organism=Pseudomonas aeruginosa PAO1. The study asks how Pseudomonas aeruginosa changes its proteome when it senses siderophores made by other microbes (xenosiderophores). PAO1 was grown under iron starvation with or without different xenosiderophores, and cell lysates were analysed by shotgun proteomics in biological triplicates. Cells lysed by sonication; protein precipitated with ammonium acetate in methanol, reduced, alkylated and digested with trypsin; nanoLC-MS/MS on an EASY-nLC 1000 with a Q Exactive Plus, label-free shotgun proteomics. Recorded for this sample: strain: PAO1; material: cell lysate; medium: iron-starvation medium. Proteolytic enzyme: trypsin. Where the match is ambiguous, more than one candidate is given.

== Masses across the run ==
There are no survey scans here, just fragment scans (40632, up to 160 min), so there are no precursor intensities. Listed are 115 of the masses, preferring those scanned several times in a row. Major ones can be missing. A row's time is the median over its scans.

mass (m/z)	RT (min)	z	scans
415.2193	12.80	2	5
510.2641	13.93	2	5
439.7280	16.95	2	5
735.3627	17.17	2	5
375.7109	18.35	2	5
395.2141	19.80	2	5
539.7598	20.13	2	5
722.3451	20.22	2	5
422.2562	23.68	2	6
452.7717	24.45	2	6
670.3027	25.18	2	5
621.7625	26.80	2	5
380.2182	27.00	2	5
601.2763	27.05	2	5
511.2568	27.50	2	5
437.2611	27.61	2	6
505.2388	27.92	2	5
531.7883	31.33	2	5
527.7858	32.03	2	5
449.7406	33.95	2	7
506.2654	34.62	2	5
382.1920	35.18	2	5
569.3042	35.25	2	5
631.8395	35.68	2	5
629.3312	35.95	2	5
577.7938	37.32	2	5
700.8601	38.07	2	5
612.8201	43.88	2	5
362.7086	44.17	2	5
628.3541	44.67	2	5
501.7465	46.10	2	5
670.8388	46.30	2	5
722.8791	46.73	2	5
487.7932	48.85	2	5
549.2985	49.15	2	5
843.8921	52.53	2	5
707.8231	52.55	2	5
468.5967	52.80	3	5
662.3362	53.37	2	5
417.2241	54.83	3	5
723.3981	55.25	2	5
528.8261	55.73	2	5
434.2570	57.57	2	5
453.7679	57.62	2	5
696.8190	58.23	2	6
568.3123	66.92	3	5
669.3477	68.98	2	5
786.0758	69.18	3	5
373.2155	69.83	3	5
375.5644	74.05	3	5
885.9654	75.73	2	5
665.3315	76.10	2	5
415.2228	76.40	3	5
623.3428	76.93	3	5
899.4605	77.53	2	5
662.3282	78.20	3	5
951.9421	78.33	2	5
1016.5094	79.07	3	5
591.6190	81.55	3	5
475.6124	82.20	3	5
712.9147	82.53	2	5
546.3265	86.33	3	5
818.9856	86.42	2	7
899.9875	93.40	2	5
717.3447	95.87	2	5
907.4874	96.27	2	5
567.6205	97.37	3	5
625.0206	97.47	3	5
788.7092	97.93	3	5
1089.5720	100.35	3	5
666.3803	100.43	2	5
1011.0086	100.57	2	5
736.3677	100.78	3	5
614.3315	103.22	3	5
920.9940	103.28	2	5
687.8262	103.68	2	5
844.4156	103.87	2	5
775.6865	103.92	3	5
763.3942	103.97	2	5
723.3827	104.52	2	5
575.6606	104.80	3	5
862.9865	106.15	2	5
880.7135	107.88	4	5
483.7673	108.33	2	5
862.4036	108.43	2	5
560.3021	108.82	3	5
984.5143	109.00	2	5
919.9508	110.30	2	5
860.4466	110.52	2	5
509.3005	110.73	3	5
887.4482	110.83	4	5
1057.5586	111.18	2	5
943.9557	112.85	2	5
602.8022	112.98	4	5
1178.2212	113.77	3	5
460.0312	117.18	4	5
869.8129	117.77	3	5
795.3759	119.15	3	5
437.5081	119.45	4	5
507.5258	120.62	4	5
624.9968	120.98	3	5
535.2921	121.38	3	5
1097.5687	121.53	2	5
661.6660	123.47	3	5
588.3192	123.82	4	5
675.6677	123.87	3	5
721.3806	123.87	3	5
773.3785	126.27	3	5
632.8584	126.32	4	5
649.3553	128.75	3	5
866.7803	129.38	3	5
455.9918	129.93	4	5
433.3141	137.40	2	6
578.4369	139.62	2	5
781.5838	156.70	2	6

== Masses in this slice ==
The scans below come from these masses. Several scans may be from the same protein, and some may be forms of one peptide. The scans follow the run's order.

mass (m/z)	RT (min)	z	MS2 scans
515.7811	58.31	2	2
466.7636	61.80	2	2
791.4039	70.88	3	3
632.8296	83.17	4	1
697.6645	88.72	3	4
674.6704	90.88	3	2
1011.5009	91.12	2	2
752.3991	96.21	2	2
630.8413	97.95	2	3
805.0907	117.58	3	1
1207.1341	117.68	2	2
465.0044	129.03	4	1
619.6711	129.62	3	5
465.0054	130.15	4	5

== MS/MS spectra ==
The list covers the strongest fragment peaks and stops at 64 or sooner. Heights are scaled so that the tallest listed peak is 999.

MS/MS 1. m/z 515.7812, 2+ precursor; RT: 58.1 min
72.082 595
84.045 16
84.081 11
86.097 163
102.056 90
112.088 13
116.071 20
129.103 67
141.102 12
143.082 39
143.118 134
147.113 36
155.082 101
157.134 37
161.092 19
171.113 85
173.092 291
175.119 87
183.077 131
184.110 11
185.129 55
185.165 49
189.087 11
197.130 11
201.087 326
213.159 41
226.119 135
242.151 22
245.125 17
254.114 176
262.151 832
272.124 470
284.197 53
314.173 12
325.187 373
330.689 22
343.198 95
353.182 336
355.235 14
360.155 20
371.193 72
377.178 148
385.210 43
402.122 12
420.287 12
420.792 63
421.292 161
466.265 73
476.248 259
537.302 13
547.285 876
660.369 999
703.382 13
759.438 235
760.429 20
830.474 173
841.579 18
Proposed peptide: EAAVLAVDSR
Confidence: 99%
From: Probable non-ribosomal peptide synthetase (PA2402, Q9I179)
Peak assignments:
y1	175.12
y2	262.15
y3	377.18
y4	476.25
y5	547.29
y6	660.37
y6++	330.69
y7	759.44
y8	830.47
b2	201.09
b3	272.12
b4	371.19
y2-NH3	245.13
y3-NH3	360.16
b2-H2O	183.08
b3-H2O	254.11
b4-H2O	353.18
b5-H2O	466.27
b6-H2O	537.30
a1	102.06
a2	173.09
a4	343.20
internal AA	143.08
internal AV-CO	143.12
internal LA-CO	157.13
internal AV	171.11
internal LA	185.13
internal VL-CO	185.17
internal VL	213.16
internal AAV	242.15
internal AVL	284.20
internal AAVL	355.24
immonium V	72.08
immonium E-H2O	84.05
immonium L/I	86.10
immonium R-NH3	112.09

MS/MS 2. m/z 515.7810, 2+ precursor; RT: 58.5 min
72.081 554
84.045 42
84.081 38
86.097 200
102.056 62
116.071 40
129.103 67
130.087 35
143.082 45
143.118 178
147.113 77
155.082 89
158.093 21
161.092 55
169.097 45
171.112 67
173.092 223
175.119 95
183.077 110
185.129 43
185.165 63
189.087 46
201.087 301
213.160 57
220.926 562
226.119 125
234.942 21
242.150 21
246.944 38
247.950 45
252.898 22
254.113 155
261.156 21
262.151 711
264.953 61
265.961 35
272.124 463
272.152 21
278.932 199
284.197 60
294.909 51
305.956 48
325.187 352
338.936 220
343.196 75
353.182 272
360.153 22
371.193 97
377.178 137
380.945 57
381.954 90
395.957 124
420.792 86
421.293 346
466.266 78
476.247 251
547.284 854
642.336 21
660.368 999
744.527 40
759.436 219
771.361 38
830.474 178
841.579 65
Same precursor as scan 1 and at about the same time. Shared peaks include scan 1's y1, y2, y3, y4, y5, y6, y7 and y8.
Proposed peptide: EAAVLAVDSR
Confidence: 99%
From: Probable non-ribosomal peptide synthetase (PA2402, Q9I179)
Peak assignments:
y1	175.12
y2	262.15
y3	377.18
y4	476.25
y5	547.28
y6	660.37
y7	759.44
y8	830.47
b2	201.09
b3	272.12
b4	371.19
y1-NH3	158.09
y3-NH3	360.15
b2-H2O	183.08
b3-H2O	254.11
b4-H2O	353.18
b5-H2O	466.27
a1	102.06
a2	173.09
a4	343.20
internal AA	143.08
internal AV-CO	143.12
internal AV	171.11
internal LA	185.13
internal VL-CO	185.17
internal VL	213.16
internal AAV	242.15
internal AVL	284.20
immonium V	72.08
immonium E-H2O	84.05
immonium L/I	86.10

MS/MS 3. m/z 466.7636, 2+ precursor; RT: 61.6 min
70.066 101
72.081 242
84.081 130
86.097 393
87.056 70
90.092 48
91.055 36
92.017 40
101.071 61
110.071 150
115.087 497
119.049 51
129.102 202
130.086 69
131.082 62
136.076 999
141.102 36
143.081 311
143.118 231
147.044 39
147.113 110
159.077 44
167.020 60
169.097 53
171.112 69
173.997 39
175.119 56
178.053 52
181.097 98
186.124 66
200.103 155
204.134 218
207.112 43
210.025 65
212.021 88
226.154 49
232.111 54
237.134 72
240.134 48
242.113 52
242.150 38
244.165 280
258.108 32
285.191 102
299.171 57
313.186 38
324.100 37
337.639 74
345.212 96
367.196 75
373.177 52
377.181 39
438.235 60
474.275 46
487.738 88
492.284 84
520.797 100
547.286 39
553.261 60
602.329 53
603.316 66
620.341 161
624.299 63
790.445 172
Proposed peptide: AAGIQFTPK
Confidence: 99%
From: Probable non-ribosomal peptide synthetase (PA2402, Q9I179)
Peak assignments:
y1	147.11
y2	244.17
y3	345.21
y4	492.28
y5	620.34
y7	790.45
b2	143.08
b3	200.10
b4	313.19
y1-H2O	129.10
y1-NH3	130.09
y2-H2O	226.15
y4-H2O	474.28
y5-H2O	602.33
y5-NH3	603.32
a2	115.09
a4	285.19
internal AGI	242.15
internal GIQ	299.17
internal QFT	377.18
immonium P	70.07
immonium K-NH3	84.08
immonium L/I	86.10
immonium Q	101.07
Another precursor seems to contribute: YC(+57.02)VHNVADAYGK, charge 3, m/z 466.22; its peaks: y2 204.13, b2 324.10, y3 367.20, y4 438.24, y5 553.26, y6 624.30

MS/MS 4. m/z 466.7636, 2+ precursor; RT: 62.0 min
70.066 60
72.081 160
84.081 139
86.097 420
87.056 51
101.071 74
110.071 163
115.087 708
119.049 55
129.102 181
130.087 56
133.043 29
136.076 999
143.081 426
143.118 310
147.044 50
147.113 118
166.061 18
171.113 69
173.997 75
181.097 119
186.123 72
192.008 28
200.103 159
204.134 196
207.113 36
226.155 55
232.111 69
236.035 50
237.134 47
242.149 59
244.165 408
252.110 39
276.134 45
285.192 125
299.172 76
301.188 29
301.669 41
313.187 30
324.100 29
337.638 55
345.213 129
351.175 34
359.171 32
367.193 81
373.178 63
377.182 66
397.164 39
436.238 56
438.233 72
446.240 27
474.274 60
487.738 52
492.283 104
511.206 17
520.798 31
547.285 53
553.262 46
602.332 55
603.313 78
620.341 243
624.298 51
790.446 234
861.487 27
The same precursor as scan 3 and at about the same time. Shared peaks include scan 3's b3, b4, y1, y2, y3, y4, y5 and y7.
Proposed peptide: AAGIQFTPK
Confidence: 99%
From: Probable non-ribosomal peptide synthetase (PA2402, Q9I179)
Peak assignments:
y1	147.11
y2	244.17
y3	345.21
y4	492.28
y5	620.34
y7	790.45
y8	861.49
b2	143.08
b3	200.10
b4	313.19
y1-H2O	129.10
y1-NH3	130.09
y2-H2O	226.16
y4-H2O	474.27
y5-H2O	602.33
y5-NH3	603.31
y5-H2O++	301.67
a2	115.09
a4	285.19
internal GI-CO	143.12
internal GI	171.11
internal IQ	242.15
internal QF	276.13
internal GIQ	299.17
internal QFT-H2O	359.17
internal QFT	377.18
internal GIQF	446.24
immonium P	70.07
immonium K-NH3	84.08
immonium L/I	86.10
immonium Q	101.07

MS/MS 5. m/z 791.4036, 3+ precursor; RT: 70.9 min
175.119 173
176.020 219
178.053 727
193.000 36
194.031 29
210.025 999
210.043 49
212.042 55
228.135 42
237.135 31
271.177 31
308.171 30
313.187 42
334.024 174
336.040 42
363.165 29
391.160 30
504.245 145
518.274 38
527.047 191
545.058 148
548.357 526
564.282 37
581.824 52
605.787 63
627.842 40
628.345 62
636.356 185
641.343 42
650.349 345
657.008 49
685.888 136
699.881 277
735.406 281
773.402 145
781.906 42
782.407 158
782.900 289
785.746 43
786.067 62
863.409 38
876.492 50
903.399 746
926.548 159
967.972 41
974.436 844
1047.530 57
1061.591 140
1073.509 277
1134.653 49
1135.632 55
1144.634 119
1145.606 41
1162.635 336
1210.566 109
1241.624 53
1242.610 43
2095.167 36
Proposed peptide: ALPRPQAAAGQTHVAPQNEMER
Confidence: 90%
From: Probable non-ribosomal peptide synthetase (PA2402, Q9I179)
Peak assignments:
y1	175.12
y7	903.40
y8	974.44
y9	1073.51
y10	1210.57
y10++	605.79
y18++	967.97
b11	1061.59
b12	1162.64
b12++	581.82
b13++	650.35
b14++	699.88
b15++	735.41
b12-H2O	1144.63
b12-NH3	1145.61
b13-H2O++	641.34
internal HV	237.14
internal HVA	308.17

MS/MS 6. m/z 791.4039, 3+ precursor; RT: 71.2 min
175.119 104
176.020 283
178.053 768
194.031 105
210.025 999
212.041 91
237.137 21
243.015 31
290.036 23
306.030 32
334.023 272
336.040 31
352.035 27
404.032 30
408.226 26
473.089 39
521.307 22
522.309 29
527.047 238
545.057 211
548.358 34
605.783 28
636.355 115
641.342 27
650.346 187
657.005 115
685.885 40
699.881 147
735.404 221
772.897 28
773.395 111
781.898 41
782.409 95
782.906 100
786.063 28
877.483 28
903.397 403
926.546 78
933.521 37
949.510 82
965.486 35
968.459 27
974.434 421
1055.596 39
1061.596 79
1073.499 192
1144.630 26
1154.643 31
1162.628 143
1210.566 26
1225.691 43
Same precursor as scan 5 and at about the same time. Recurring here: that scan's b14++, b15++, y1, y7, y8, y9, y10 and y10++.
Proposed peptide: ALPRPQAAAGQTHVAPQNEMER
Confidence: 90%
From: Probable non-ribosomal peptide synthetase (PA2402, Q9I179)
Peak assignments:
y1	175.12
y7	903.40
y8	974.43
y9	1073.50
y10	1210.57
y10++	605.78
b10	933.52
b11	1061.60
b12	1162.63
b13++	650.35
b14++	699.88
b15++	735.40
b12-H2O	1144.63
b13-H2O++	641.34

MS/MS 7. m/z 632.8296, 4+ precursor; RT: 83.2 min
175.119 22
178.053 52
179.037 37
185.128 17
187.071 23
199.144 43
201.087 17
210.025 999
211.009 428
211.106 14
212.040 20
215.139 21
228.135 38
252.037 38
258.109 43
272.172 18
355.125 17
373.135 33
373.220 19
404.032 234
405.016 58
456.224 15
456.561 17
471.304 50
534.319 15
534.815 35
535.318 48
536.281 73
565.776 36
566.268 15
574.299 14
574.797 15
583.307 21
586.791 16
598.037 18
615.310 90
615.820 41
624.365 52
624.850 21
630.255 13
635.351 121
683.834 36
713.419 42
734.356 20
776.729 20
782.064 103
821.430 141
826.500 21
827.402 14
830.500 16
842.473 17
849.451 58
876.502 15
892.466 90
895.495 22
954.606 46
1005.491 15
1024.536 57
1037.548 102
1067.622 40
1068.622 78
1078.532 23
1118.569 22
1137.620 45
Proposed peptide: ALPRPQAAAGQTHVAPQNEMERR
Confidence: 75%
From: Probable non-ribosomal peptide synthetase (PA2402, Q9I179), if the peptide is right
Peak assignments:
y1	175.12
y9++	565.78
y10++	615.31
y11++	683.83
y11+++	456.22
y12++	734.36
y21+++	782.06
b2	185.13
b9	876.50
y11+++ isotope	456.56

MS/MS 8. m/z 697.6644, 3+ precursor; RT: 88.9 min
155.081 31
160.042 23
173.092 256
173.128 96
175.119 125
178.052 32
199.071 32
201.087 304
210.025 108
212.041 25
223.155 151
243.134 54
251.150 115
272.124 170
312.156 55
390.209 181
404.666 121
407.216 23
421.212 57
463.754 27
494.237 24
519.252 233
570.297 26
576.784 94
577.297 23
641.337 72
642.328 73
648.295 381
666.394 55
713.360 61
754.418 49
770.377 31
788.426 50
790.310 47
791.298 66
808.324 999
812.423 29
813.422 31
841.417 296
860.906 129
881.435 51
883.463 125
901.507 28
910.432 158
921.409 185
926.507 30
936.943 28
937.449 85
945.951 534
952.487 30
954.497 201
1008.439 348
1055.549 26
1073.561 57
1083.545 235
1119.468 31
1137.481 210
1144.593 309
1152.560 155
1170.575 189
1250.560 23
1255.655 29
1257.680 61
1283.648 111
Proposed peptide: AEAVDRQALESLC(+57.02)EESQR
Confidence: 99%
From: Probable non-ribosomal peptide synthetase (PA2402, Q9I179)
Peak assignments:
y1	175.12
y3	390.21
y4	519.25
y5	648.30
y6	808.32
y6++	404.67
y7	921.41
y8	1008.44
y9	1137.48
y10	1250.56
y14++	860.91
y15++	910.43
y16++	945.95
b2	201.09
b3	272.12
b7	770.38
b8	841.42
b8++	421.21
b9	954.50
b10	1083.55
b11	1170.58
b12	1283.65
y6-H2O	790.31
y6-NH3	791.30
y9-H2O	1119.47
y16-H2O++	936.94
b11-H2O	1152.56
b11-H2O++	576.78
a2	173.09
a8	813.42
a9	926.51
a10	1055.55
a12	1255.66
internal LE	243.13

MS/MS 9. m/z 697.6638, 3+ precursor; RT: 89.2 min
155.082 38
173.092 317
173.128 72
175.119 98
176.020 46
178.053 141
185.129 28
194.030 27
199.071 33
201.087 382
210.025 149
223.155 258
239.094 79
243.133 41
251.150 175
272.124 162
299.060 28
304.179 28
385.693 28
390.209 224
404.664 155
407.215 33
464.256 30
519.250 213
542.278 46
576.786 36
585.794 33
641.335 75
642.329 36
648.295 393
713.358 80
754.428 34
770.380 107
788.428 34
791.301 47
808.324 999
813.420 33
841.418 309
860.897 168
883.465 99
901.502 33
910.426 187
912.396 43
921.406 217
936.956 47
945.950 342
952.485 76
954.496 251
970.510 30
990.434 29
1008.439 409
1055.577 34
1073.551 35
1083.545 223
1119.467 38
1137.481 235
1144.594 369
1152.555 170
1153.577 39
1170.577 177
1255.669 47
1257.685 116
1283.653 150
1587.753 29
The same precursor as scan 8 and at about the same time. The peaks in common include that scan's y6, y6++, y7, y8, y9, y14++, y15++ and y16++.
Proposed peptide: AEAVDRQALESLC(+57.02)EESQR
Confidence: 99%
From: Probable non-ribosomal peptide synthetase (PA2402, Q9I179)
Peak assignments:
y1	175.12
y3	390.21
y4	519.25
y5	648.30
y6	808.32
y6++	404.66
y7	921.41
y8	1008.44
y9	1137.48
y14++	860.90
y15++	910.43
y16++	945.95
b2	201.09
b3	272.12
b6	642.33
b7	770.38
b7++	385.69
b8	841.42
b9	954.50
b10	1083.55
b10++	542.28
b11	1170.58
b11++	585.79
b12	1283.65
y6-NH3	791.30
y8-H2O	990.43
y9-H2O	1119.47
y13-H2O	1587.75
y16-H2O++	936.96
b11-H2O	1152.56
b11-H2O++	576.79
a2	173.09
a8	813.42
a12	1255.67
internal AL	185.13
internal LE	243.13

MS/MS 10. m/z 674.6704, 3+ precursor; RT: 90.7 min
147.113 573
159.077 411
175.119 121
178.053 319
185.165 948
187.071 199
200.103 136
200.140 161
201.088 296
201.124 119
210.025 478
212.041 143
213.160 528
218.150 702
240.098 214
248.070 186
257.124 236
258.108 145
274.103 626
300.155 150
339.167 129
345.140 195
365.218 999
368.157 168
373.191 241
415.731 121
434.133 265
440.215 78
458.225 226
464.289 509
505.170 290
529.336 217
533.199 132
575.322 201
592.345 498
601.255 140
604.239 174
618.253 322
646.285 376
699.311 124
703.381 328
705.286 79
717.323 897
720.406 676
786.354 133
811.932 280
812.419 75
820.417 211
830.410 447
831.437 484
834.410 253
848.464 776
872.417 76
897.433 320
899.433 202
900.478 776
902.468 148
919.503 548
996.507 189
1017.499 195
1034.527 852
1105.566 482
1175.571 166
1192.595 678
Proposed peptide: IVC(+57.02)SGEALSADAQQQVFAK
Confidence: 99%
From: Probable non-ribosomal peptide synthetase (PA2402, Q9I179)
Peak assignments:
y1	147.11
y2	218.15
y3	365.22
y4	464.29
y5	592.35
y6	720.41
y7	848.46
y8	919.50
y9	1034.53
y10	1105.57
y11	1192.60
b2	213.16
b3	373.19
b6	646.29
b7	717.32
b8	830.41
y2-H2O	200.14
y2-NH3	201.12
y5-NH3	575.32
y6-NH3	703.38
y7-NH3	831.44
y8-NH3	902.47
y9-NH3	1017.50
y11-NH3	1175.57
b7-H2O	699.31
b9-H2O	899.43
a2	185.17
internal SA	159.08
internal GE	187.07
internal AQ	200.10
internal EA	201.09
internal GEA-H2O	240.10
internal C(+57.02)S	248.07
internal QQ	257.12
internal GEA	258.11
internal SGE	274.10
internal SGEA	345.14
internal C(+57.02)SGE	434.13

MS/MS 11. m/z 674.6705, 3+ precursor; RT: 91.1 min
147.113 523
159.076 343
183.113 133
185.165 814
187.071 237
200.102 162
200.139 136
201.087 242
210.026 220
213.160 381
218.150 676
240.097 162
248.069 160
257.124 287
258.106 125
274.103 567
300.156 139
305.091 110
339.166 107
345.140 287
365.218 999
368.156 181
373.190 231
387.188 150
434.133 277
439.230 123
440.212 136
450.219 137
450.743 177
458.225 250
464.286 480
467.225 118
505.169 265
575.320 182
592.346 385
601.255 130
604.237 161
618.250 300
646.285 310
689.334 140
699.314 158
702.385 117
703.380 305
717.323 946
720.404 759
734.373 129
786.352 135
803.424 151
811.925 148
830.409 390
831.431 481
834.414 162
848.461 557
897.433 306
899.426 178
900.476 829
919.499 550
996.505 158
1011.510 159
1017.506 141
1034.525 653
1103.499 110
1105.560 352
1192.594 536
The same precursor as scan 10 and at about the same time. Shared peaks include that scan's y4, y5, y6, y7, y8, y9, y10 and y11.
Proposed peptide: IVC(+57.02)SGEALSADAQQQVFAK
Confidence: 99%
From: Probable non-ribosomal peptide synthetase (PA2402, Q9I179)
Peak assignments:
y1	147.11
y2	218.15
y3	365.22
y3++	183.11
y4	464.29
y5	592.35
y6	720.40
y7	848.46
y8	919.50
y9	1034.53
y10	1105.56
y11	1192.59
b2	213.16
b3	373.19
b6	646.29
b7	717.32
b8	830.41
b11	1103.50
y2-H2O	200.14
y5-NH3	575.32
y6-NH3	703.38
y7-NH3	831.43
y9-NH3	1017.51
b7-H2O	699.31
b9-H2O	899.43
a2	185.17
internal SA	159.08
internal GE	187.07
internal AQ	200.10
internal EA	201.09
internal GEA-H2O	240.10
internal C(+57.02)S	248.07
internal QQ	257.12
internal GEA	258.11
internal SGE	274.10
internal C(+57.02)SG	305.09
internal SGEA	345.14
internal LSAD	387.19
internal C(+57.02)SGE	434.13
Another precursor seems to contribute: IKEFTDYVQPNVQVSEK, charge 3, m/z 675.35; its peaks: b6 734.37, y7 803.42, b7 897.43, y8 900.48, b8 996.51

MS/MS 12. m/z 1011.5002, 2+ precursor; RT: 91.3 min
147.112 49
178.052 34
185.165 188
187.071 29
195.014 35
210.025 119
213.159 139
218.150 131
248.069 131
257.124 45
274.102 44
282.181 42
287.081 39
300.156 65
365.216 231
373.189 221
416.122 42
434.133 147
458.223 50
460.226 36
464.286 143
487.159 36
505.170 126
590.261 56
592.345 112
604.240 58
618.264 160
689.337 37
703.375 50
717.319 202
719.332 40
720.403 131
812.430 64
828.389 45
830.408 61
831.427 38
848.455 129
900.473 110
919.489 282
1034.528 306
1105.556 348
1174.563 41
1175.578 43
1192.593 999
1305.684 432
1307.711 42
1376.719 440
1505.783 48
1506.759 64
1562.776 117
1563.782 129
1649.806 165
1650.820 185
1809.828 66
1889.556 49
The same neutral mass as scan 10, at another charge. Recurring here: that scan's y4, y5, y6, y7, y8, y9, y10 and y11.
Proposed peptide: IVC(+57.02)SGEALSADAQQQVFAK
Confidence: 99%
From: Probable non-ribosomal peptide synthetase (PA2402, Q9I179)
Peak assignments:
y1	147.11
y2	218.15
y3	365.22
y4	464.29
y5	592.35
y6	720.40
y7	848.46
y8	919.49
y9	1034.53
y10	1105.56
y11	1192.59
y12	1305.68
y13	1376.72
y14	1505.78
y15	1562.78
y16	1649.81
y17	1809.83
b2	213.16
b3	373.19
b4	460.23
b7	717.32
b8	830.41
y6-NH3	703.38
y7-NH3	831.43
y11-NH3	1175.58
a2	185.17
internal GE	187.07
internal C(+57.02)S	248.07
internal QQ	257.12
internal SGE	274.10
internal C(+57.02)SGE	434.13
y15 isotope	1563.78
y16 isotope	1650.82

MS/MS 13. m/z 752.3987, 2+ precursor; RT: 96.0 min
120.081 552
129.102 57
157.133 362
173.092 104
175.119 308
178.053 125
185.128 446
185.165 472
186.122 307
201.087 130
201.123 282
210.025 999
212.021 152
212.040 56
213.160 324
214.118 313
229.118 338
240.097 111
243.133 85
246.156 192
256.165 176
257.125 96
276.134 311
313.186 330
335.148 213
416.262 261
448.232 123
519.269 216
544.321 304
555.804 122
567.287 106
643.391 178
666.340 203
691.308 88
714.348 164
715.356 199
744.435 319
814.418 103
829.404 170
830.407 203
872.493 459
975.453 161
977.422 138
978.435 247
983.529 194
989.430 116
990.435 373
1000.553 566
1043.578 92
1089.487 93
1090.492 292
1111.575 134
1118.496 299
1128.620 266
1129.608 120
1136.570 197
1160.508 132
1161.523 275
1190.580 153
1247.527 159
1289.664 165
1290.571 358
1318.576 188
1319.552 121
Proposed peptide: DLFQQQTVQGLAR
Confidence: 99%
From: Probable non-ribosomal peptide synthetase (PA2402, Q9I179)
Peak assignments:
y1	175.12
y2	246.16
y4	416.26
y5	544.32
y6	643.39
y7	744.44
y8	872.49
y9	1000.55
y10	1128.62
b2	229.12
y9-NH3	983.53
y10-NH3	1111.58
y10-H2O++	555.80
a2	201.12
immonium F	120.08
Another precursor seems to contribute: ALAEQC(+57.02)YFAIC(+57.02)R, charge 2, m/z 751.35; its peaks: b2 185.13, b3 256.17, y2 335.15, y3 448.23, y4 519.27, y5 666.34, y6 829.40, y7 989.43

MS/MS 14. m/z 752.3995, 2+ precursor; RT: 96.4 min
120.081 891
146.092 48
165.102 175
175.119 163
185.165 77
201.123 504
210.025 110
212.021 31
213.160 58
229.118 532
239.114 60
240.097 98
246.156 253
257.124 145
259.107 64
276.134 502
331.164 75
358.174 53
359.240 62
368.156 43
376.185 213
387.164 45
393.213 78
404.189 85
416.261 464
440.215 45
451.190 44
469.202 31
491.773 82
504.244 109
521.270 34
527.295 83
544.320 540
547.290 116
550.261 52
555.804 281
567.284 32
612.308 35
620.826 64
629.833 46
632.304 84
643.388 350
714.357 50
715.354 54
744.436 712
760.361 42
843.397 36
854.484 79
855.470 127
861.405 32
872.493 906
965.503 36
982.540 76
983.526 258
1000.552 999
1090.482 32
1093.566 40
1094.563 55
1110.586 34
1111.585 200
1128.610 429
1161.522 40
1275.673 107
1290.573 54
Same precursor as scan 13 and at about the same time. Shared peaks include scan 13's y2, y4, y5, y6, y7, y8, y9 and y10.
Proposed peptide: DLFQQQTVQGLAR
Confidence: 99%
From: Probable non-ribosomal peptide synthetase (PA2402, Q9I179)
Peak assignments:
y1	175.12
y2	246.16
y3	359.24
y4	416.26
y5	544.32
y6	643.39
y7	744.44
y8	872.49
y9	1000.55
y10	1128.61
y11	1275.67
b2	229.12
b3	376.19
b4	504.24
b5	632.30
b6	760.36
b7	861.41
y5-NH3	527.30
y8-H2O	854.48
y8-NH3	855.47
y9-H2O	982.54
y9-NH3	983.53
y9-H2O++	491.77
y10-NH3	1111.59
y10-H2O++	555.80
y11-NH3++	629.83
b3-H2O	358.17
b7-H2O	843.40
a2	201.12
internal QQ	257.12
internal FQ	276.13
immonium F	120.08

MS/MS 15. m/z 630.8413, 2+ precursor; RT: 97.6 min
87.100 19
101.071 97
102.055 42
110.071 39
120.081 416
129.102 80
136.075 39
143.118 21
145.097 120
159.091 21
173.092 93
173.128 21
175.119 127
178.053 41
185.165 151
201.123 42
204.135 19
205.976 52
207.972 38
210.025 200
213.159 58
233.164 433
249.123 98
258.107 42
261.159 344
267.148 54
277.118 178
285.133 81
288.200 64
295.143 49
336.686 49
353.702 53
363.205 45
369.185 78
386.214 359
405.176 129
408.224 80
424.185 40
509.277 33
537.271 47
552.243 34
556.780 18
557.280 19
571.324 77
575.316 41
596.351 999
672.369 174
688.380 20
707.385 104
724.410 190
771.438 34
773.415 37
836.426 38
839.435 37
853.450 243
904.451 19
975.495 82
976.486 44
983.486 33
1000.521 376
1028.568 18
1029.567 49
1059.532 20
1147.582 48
Proposed peptide: LFFEQPIPNR
Confidence: 99%
From: Probable non-ribosomal peptide synthetase (PA2402, Q9I179)
Peak assignments:
y1	175.12
y3	386.21
y5	596.35
y6	724.41
y7	853.45
y8	1000.52
y9	1147.58
b2	261.16
b3	408.22
b4	537.27
y3-NH3	369.19
y6-NH3	707.39
y7-NH3	836.43
y8-NH3	983.49
a2	233.16
a4	509.28
internal FE-CO	249.12
internal EQ	258.11
internal FF-CO	267.15
internal FE	277.12
internal FF	295.14
internal FEQ	405.18
internal FFE	424.19
internal FFEQ	552.24
immonium Q	101.07
immonium E	102.06
immonium F	120.08

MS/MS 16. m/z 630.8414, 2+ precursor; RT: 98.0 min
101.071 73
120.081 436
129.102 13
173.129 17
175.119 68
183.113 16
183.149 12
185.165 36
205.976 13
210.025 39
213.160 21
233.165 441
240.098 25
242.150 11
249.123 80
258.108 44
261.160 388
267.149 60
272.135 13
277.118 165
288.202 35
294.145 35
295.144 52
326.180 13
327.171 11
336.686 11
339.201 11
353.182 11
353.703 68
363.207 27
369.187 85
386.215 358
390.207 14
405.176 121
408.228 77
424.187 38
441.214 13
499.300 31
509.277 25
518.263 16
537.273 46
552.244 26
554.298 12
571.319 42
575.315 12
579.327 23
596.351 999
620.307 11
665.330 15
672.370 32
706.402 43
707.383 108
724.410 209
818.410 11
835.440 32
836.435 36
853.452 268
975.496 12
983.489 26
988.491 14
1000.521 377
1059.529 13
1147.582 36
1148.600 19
The same precursor as scan 15 and at about the same time. The peaks in common include scan 15's b4, y1, y3, y5, y6, y7, y8 and y9.
Proposed peptide: LFFEQPIPNR
Confidence: 99%
From: Probable non-ribosomal peptide synthetase (PA2402, Q9I179)
Peak assignments:
y1	175.12
y3	386.22
y4	499.30
y5	596.35
y6	724.41
y7	853.45
y8	1000.52
y9	1147.58
b2	261.16
b3	408.23
b4	537.27
b5	665.33
y2-NH3	272.14
y3-NH3	369.19
y5-NH3	579.33
y6-NH3	707.38
y7-H2O	835.44
y8-NH3	983.49
a2	233.17
a4	509.28
internal EQ-H2O	240.10
internal FE-CO	249.12
internal EQ	258.11
internal FF-CO	267.15
internal FE	277.12
internal FF	295.14
internal QPI	339.20
internal FEQ	405.18
internal FFE	424.19
internal FFEQ	552.24
immonium Q	101.07
immonium F	120.08

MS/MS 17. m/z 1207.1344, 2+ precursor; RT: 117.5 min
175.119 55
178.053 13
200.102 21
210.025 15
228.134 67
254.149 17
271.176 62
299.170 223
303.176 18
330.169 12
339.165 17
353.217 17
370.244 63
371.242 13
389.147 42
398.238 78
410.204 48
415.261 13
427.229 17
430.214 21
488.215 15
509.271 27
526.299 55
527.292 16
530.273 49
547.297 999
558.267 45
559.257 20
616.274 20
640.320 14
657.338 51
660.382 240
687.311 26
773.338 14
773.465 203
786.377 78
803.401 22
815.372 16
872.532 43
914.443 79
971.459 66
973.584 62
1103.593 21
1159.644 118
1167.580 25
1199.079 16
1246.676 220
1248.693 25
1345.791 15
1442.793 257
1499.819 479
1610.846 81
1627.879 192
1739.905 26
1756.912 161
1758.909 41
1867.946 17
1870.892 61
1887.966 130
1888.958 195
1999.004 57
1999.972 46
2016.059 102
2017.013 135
Proposed peptide: VGAAVQMEQGPVSGETVLLPFQR
Confidence: 99%
From: Probable non-ribosomal peptide synthetase (PA2402, Q9I179)
Peak assignments:
y1	175.12
y2	303.18
y4	547.30
y5	660.38
y6	773.47
y7	872.53
y8	973.58
y10	1159.64
y11	1246.68
y13	1442.79
y14	1499.82
y15	1627.88
y16	1756.91
y17	1887.97
b3	228.13
b4	299.17
b5	398.24
b6	526.30
b7	657.34
b8	786.38
b9	914.44
b10	971.46
b12	1167.58
y4-NH3	530.27
y15-NH3	1610.85
y16-NH3	1739.91
y18-NH3	1999.00
b6-NH3	509.27
a4	271.18
a5	370.24
internal GAA	200.10
internal GPV	254.15
internal QME	389.15
internal VQME	488.22
y17 isotope	1888.96

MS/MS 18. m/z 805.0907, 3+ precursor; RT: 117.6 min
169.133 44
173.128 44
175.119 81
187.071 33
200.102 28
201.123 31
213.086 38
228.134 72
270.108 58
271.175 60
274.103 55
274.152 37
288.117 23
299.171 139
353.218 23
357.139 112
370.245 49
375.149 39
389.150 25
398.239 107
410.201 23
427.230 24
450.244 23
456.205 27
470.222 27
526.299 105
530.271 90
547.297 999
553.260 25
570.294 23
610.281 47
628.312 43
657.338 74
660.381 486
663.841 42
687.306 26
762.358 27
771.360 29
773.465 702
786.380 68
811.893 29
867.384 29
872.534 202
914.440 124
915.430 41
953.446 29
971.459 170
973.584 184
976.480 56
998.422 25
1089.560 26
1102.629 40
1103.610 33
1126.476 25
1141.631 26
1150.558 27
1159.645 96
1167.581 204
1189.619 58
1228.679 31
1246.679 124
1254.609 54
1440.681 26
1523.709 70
Same neutral mass as scan 17, at another charge and at about the same time. Shared peaks include that scan's y1, y4, y5, y6, y7, y8, y10 and y11.
Proposed peptide: VGAAVQMEQGPVSGETVLLPFQR
Confidence: 99%
From: Probable non-ribosomal peptide synthetase (PA2402, Q9I179)
Peak assignments:
y1	175.12
y3	450.24
y4	547.30
y4++	274.15
y5	660.38
y6	773.47
y7	872.53
y8	973.58
y9	1102.63
y10	1159.65
y11	1246.68
b3	228.13
b4	299.17
b5	398.24
b6	526.30
b7	657.34
b8	786.38
b9	914.44
b10	971.46
b12	1167.58
b13	1254.61
b15	1440.68
y4-NH3	530.27
y10-H2O	1141.63
b10-H2O	953.45
b12-NH3	1150.56
b16-H2O	1523.71
a4	271.18
a5	370.25
internal TV-CO	173.13
internal GE	187.07
internal GAA	200.10
internal TV	201.12
internal GET-H2O	270.11
internal SGE	274.10
internal GET	288.12
internal SGET	375.15
internal QME	389.15
internal PVSGE	470.22

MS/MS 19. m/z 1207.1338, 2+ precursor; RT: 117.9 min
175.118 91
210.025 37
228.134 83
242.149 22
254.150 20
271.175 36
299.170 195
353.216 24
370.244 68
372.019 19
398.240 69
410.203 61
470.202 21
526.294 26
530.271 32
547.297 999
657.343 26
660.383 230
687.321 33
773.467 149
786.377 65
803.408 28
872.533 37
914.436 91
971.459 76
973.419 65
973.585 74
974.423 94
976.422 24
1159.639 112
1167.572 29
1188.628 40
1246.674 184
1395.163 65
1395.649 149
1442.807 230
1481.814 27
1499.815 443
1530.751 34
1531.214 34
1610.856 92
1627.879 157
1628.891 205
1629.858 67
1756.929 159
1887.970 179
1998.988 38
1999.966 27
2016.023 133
The same precursor as scan 17 and at about the same time. Shared peaks include that scan's y8, y10, y11, y13, y14, y15, y16 and y17.
Proposed peptide: VGAAVQMEQGPVSGETVLLPFQR
Confidence: 99%
From: Probable non-ribosomal peptide synthetase (PA2402, Q9I179)
Peak assignments:
y1	175.12
y4	547.30
y5	660.38
y6	773.47
y7	872.53
y8	973.59
y10	1159.64
y11	1246.67
y13	1442.81
y14	1499.82
y15	1627.88
y16	1756.93
y17	1887.97
y18	2016.02
b3	228.13
b4	299.17
b5	398.24
b6	526.29
b7	657.34
b8	786.38
b9	914.44
b10	971.46
b12	1167.57
y4-NH3	530.27
y14-H2O	1481.81
y15-NH3	1610.86
y18-NH3	1998.99
a4	271.18
a5	370.24
internal AAV	242.15
internal GPV	254.15
y15 isotope	1628.89

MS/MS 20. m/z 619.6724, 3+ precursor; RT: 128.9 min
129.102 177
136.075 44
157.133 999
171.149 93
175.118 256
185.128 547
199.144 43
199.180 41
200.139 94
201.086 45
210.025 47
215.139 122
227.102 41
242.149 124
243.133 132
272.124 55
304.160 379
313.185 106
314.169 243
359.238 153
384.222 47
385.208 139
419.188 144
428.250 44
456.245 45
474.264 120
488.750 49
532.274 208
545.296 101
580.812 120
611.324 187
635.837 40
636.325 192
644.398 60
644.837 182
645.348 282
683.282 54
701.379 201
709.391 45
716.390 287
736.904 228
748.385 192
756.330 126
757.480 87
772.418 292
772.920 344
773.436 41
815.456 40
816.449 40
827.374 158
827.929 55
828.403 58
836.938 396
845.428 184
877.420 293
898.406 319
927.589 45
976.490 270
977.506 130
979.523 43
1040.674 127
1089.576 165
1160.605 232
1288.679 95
Proposed peptide: ALEAALQALVEHHDALR
Confidence: 99%
From: Probable non-ribosomal peptide synthetase (PA2402, Q9I179)
Peak assignments:
y1	175.12
y3	359.24
y4	474.26
y5	611.32
y6	748.39
y7	877.42
y8	976.49
y8++	488.75
y9	1089.58
y9++	545.30
y10	1160.61
y10++	580.81
y11	1288.68
y11++	644.84
y12++	701.38
y13++	736.90
y14++	772.42
y15++	836.94
b2	185.13
b3	314.17
b4	385.21
b5	456.25
y11-H2O++	635.84
y11-NH3++	636.33
y15-H2O++	827.93
a2	157.13
a5	428.25
internal EA	201.09
internal LE-CO	215.14
internal LQ	242.15
internal LE	243.13
internal EAA	272.12
internal ALQ	313.19
internal AALQ	384.22
y14++ isotope	772.92

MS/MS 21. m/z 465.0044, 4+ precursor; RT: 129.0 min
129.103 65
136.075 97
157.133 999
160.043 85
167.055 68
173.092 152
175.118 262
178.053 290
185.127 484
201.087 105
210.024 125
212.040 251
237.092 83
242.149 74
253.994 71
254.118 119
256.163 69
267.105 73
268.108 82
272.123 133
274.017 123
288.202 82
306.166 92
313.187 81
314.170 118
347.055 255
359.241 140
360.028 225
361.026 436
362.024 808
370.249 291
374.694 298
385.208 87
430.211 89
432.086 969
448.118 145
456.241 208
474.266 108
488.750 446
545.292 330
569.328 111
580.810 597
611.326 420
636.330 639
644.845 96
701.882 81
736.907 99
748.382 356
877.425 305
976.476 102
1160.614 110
Same neutral mass as scan 20, at another charge and at about the same time. Shared peaks include that scan's y6, y7, y8++, y9++, y10, y10++, y11++ and y13++.
Proposed peptide: ALEAALQALVEHHDALR
Confidence: 99%
From: Probable non-ribosomal peptide synthetase (PA2402, Q9I179)
Peak assignments:
y1	175.12
y2	288.20
y3	359.24
y4	474.27
y5	611.33
y5++	306.17
y6	748.38
y6++	374.69
y7	877.43
y8++	488.75
y9++	545.29
y10	1160.61
y10++	580.81
y11++	644.85
y13++	736.91
b2	185.13
b3	314.17
b4	385.21
b5	456.24
b6	569.33
y7-H2O++	430.21
y11-NH3++	636.33
a2	157.13
internal EA-CO	173.09
internal EA	201.09
internal LQ	242.15
internal AAL	256.16
internal EAA	272.12
internal ALQ	313.19

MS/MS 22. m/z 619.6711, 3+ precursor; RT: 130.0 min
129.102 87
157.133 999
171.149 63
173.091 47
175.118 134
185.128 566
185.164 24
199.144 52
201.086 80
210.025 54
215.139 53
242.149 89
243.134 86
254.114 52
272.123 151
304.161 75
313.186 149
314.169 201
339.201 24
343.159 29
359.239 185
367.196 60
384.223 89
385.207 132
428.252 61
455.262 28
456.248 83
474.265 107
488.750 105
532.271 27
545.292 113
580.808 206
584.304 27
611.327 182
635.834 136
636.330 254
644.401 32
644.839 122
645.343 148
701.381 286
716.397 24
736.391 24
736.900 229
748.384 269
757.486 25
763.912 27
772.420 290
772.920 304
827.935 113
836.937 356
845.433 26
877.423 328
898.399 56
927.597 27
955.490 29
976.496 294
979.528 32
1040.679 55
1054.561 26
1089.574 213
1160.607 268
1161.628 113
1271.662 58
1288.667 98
The same neutral mass as scan 21, in a different charge state. The peaks in common include scan 21's y6, y7, y8++, y9++, y10, y10++, y11++ and y13++.
Proposed peptide: ALEAALQALVEHHDALR
Confidence: 99%
From: Probable non-ribosomal peptide synthetase (PA2402, Q9I179)
Peak assignments:
y1	175.12
y3	359.24
y4	474.27
y5	611.33
y6	748.38
y7	877.42
y8	976.50
y8++	488.75
y9	1089.57
y9++	545.29
y10	1160.61
y10++	580.81
y11	1288.67
y11++	644.84
y12++	701.38
y13++	736.90
y14++	772.42
y15++	836.94
b2	185.13
b3	314.17
b4	385.21
b5	456.25
y11-H2O++	635.83
y11-NH3++	636.33
y14-NH3++	763.91
y15-H2O++	827.94
b4-H2O	367.20
a2	157.13
a5	428.25
internal EA-CO	173.09
internal EA	201.09
internal LE-CO	215.14
internal LQ	242.15
internal LE	243.13
internal EAA-H2O	254.11
internal EAA	272.12
internal ALQ	313.19
internal AALQ	384.22
y11++ isotope	645.34
y14++ isotope	772.92

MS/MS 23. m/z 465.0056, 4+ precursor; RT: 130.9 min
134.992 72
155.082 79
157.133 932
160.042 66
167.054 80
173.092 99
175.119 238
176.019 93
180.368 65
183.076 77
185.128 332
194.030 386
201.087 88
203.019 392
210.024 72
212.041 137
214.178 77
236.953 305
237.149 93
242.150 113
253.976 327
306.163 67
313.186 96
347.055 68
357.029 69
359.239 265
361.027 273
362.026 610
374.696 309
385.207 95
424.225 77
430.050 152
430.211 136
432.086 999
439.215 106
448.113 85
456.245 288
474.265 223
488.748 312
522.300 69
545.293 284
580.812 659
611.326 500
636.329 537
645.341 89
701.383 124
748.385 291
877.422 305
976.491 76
The same neutral mass as scan 22, at another charge. The peaks in common include scan 22's y5, y6, y7, y8, y8++, y9++, y10++ and y12++.
Proposed peptide: ALEAALQALVEHHDALR
Confidence: 99%
From: Probable non-ribosomal peptide synthetase (PA2402, Q9I179)
Peak assignments:
y1	175.12
y3	359.24
y4	474.27
y5	611.33
y5++	306.16
y6	748.39
y6++	374.70
y7	877.42
y7++	439.22
y8	976.49
y8++	488.75
y9++	545.29
y10++	580.81
y12++	701.38
b2	185.13
b4	385.21
b5	456.25
y7-H2O++	430.21
y11-NH3++	636.33
a2	157.13
internal EA-CO	173.09
internal EA-H2O	183.08
internal EA	201.09
internal LQ	242.15
internal ALQ	313.19

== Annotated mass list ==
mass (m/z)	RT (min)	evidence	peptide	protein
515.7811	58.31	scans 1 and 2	EAAVLAVDSR	Probable non-ribosomal peptide synthetase (Q9I179)
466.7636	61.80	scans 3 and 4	AAGIQFTPK	Probable non-ribosomal peptide synthetase (Q9I179)
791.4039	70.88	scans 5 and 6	ALPRPQAAAGQTHVAPQNEMER	Probable non-ribosomal peptide synthetase (Q9I179)
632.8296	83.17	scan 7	ALPRPQAAAGQTHVAPQNEMERR (uncertain)	Probable non-ribosomal peptide synthetase (Q9I179), if the peptide is right
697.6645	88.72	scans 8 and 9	AEAVDRQALESLC(+57.02)EESQR	Probable non-ribosomal peptide synthetase (Q9I179)
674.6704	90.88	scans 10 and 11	IVC(+57.02)SGEALSADAQQQVFAK	Probable non-ribosomal peptide synthetase (Q9I179)
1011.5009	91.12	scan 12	IVC(+57.02)SGEALSADAQQQVFAK	Probable non-ribosomal peptide synthetase (Q9I179)
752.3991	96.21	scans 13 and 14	DLFQQQTVQGLAR	Probable non-ribosomal peptide synthetase (Q9I179)
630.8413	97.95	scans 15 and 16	LFFEQPIPNR	Probable non-ribosomal peptide synthetase (Q9I179)
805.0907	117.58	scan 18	VGAAVQMEQGPVSGETVLLPFQR	Probable non-ribosomal peptide synthetase (Q9I179)
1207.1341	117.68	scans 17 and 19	VGAAVQMEQGPVSGETVLLPFQR	Probable non-ribosomal peptide synthetase (Q9I179)
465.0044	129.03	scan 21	ALEAALQALVEHHDALR	Probable non-ribosomal peptide synthetase (Q9I179)
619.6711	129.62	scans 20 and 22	ALEAALQALVEHHDALR	Probable non-ribosomal peptide synthetase (Q9I179)
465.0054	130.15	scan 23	ALEAALQALVEHHDALR	Probable non-ribosomal peptide synthetase (Q9I179)

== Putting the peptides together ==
- Scans 1, 2, 3, 4, 5, 6, 8, 9, 10, 11, 12, 13, 14, 15, 16, 17, 18, 19, 20, 21, 22 and 23: 9 peptides of Probable non-ribosomal peptide synthetase (PA2402, Q9I179). These scans cover residues 3300-3318, 3461-3470, 3524-3545, 3585-3606, 3610-3642, 3661-3677 and 3704-3721 of its 5149 residues. Scan 7 may belong here too.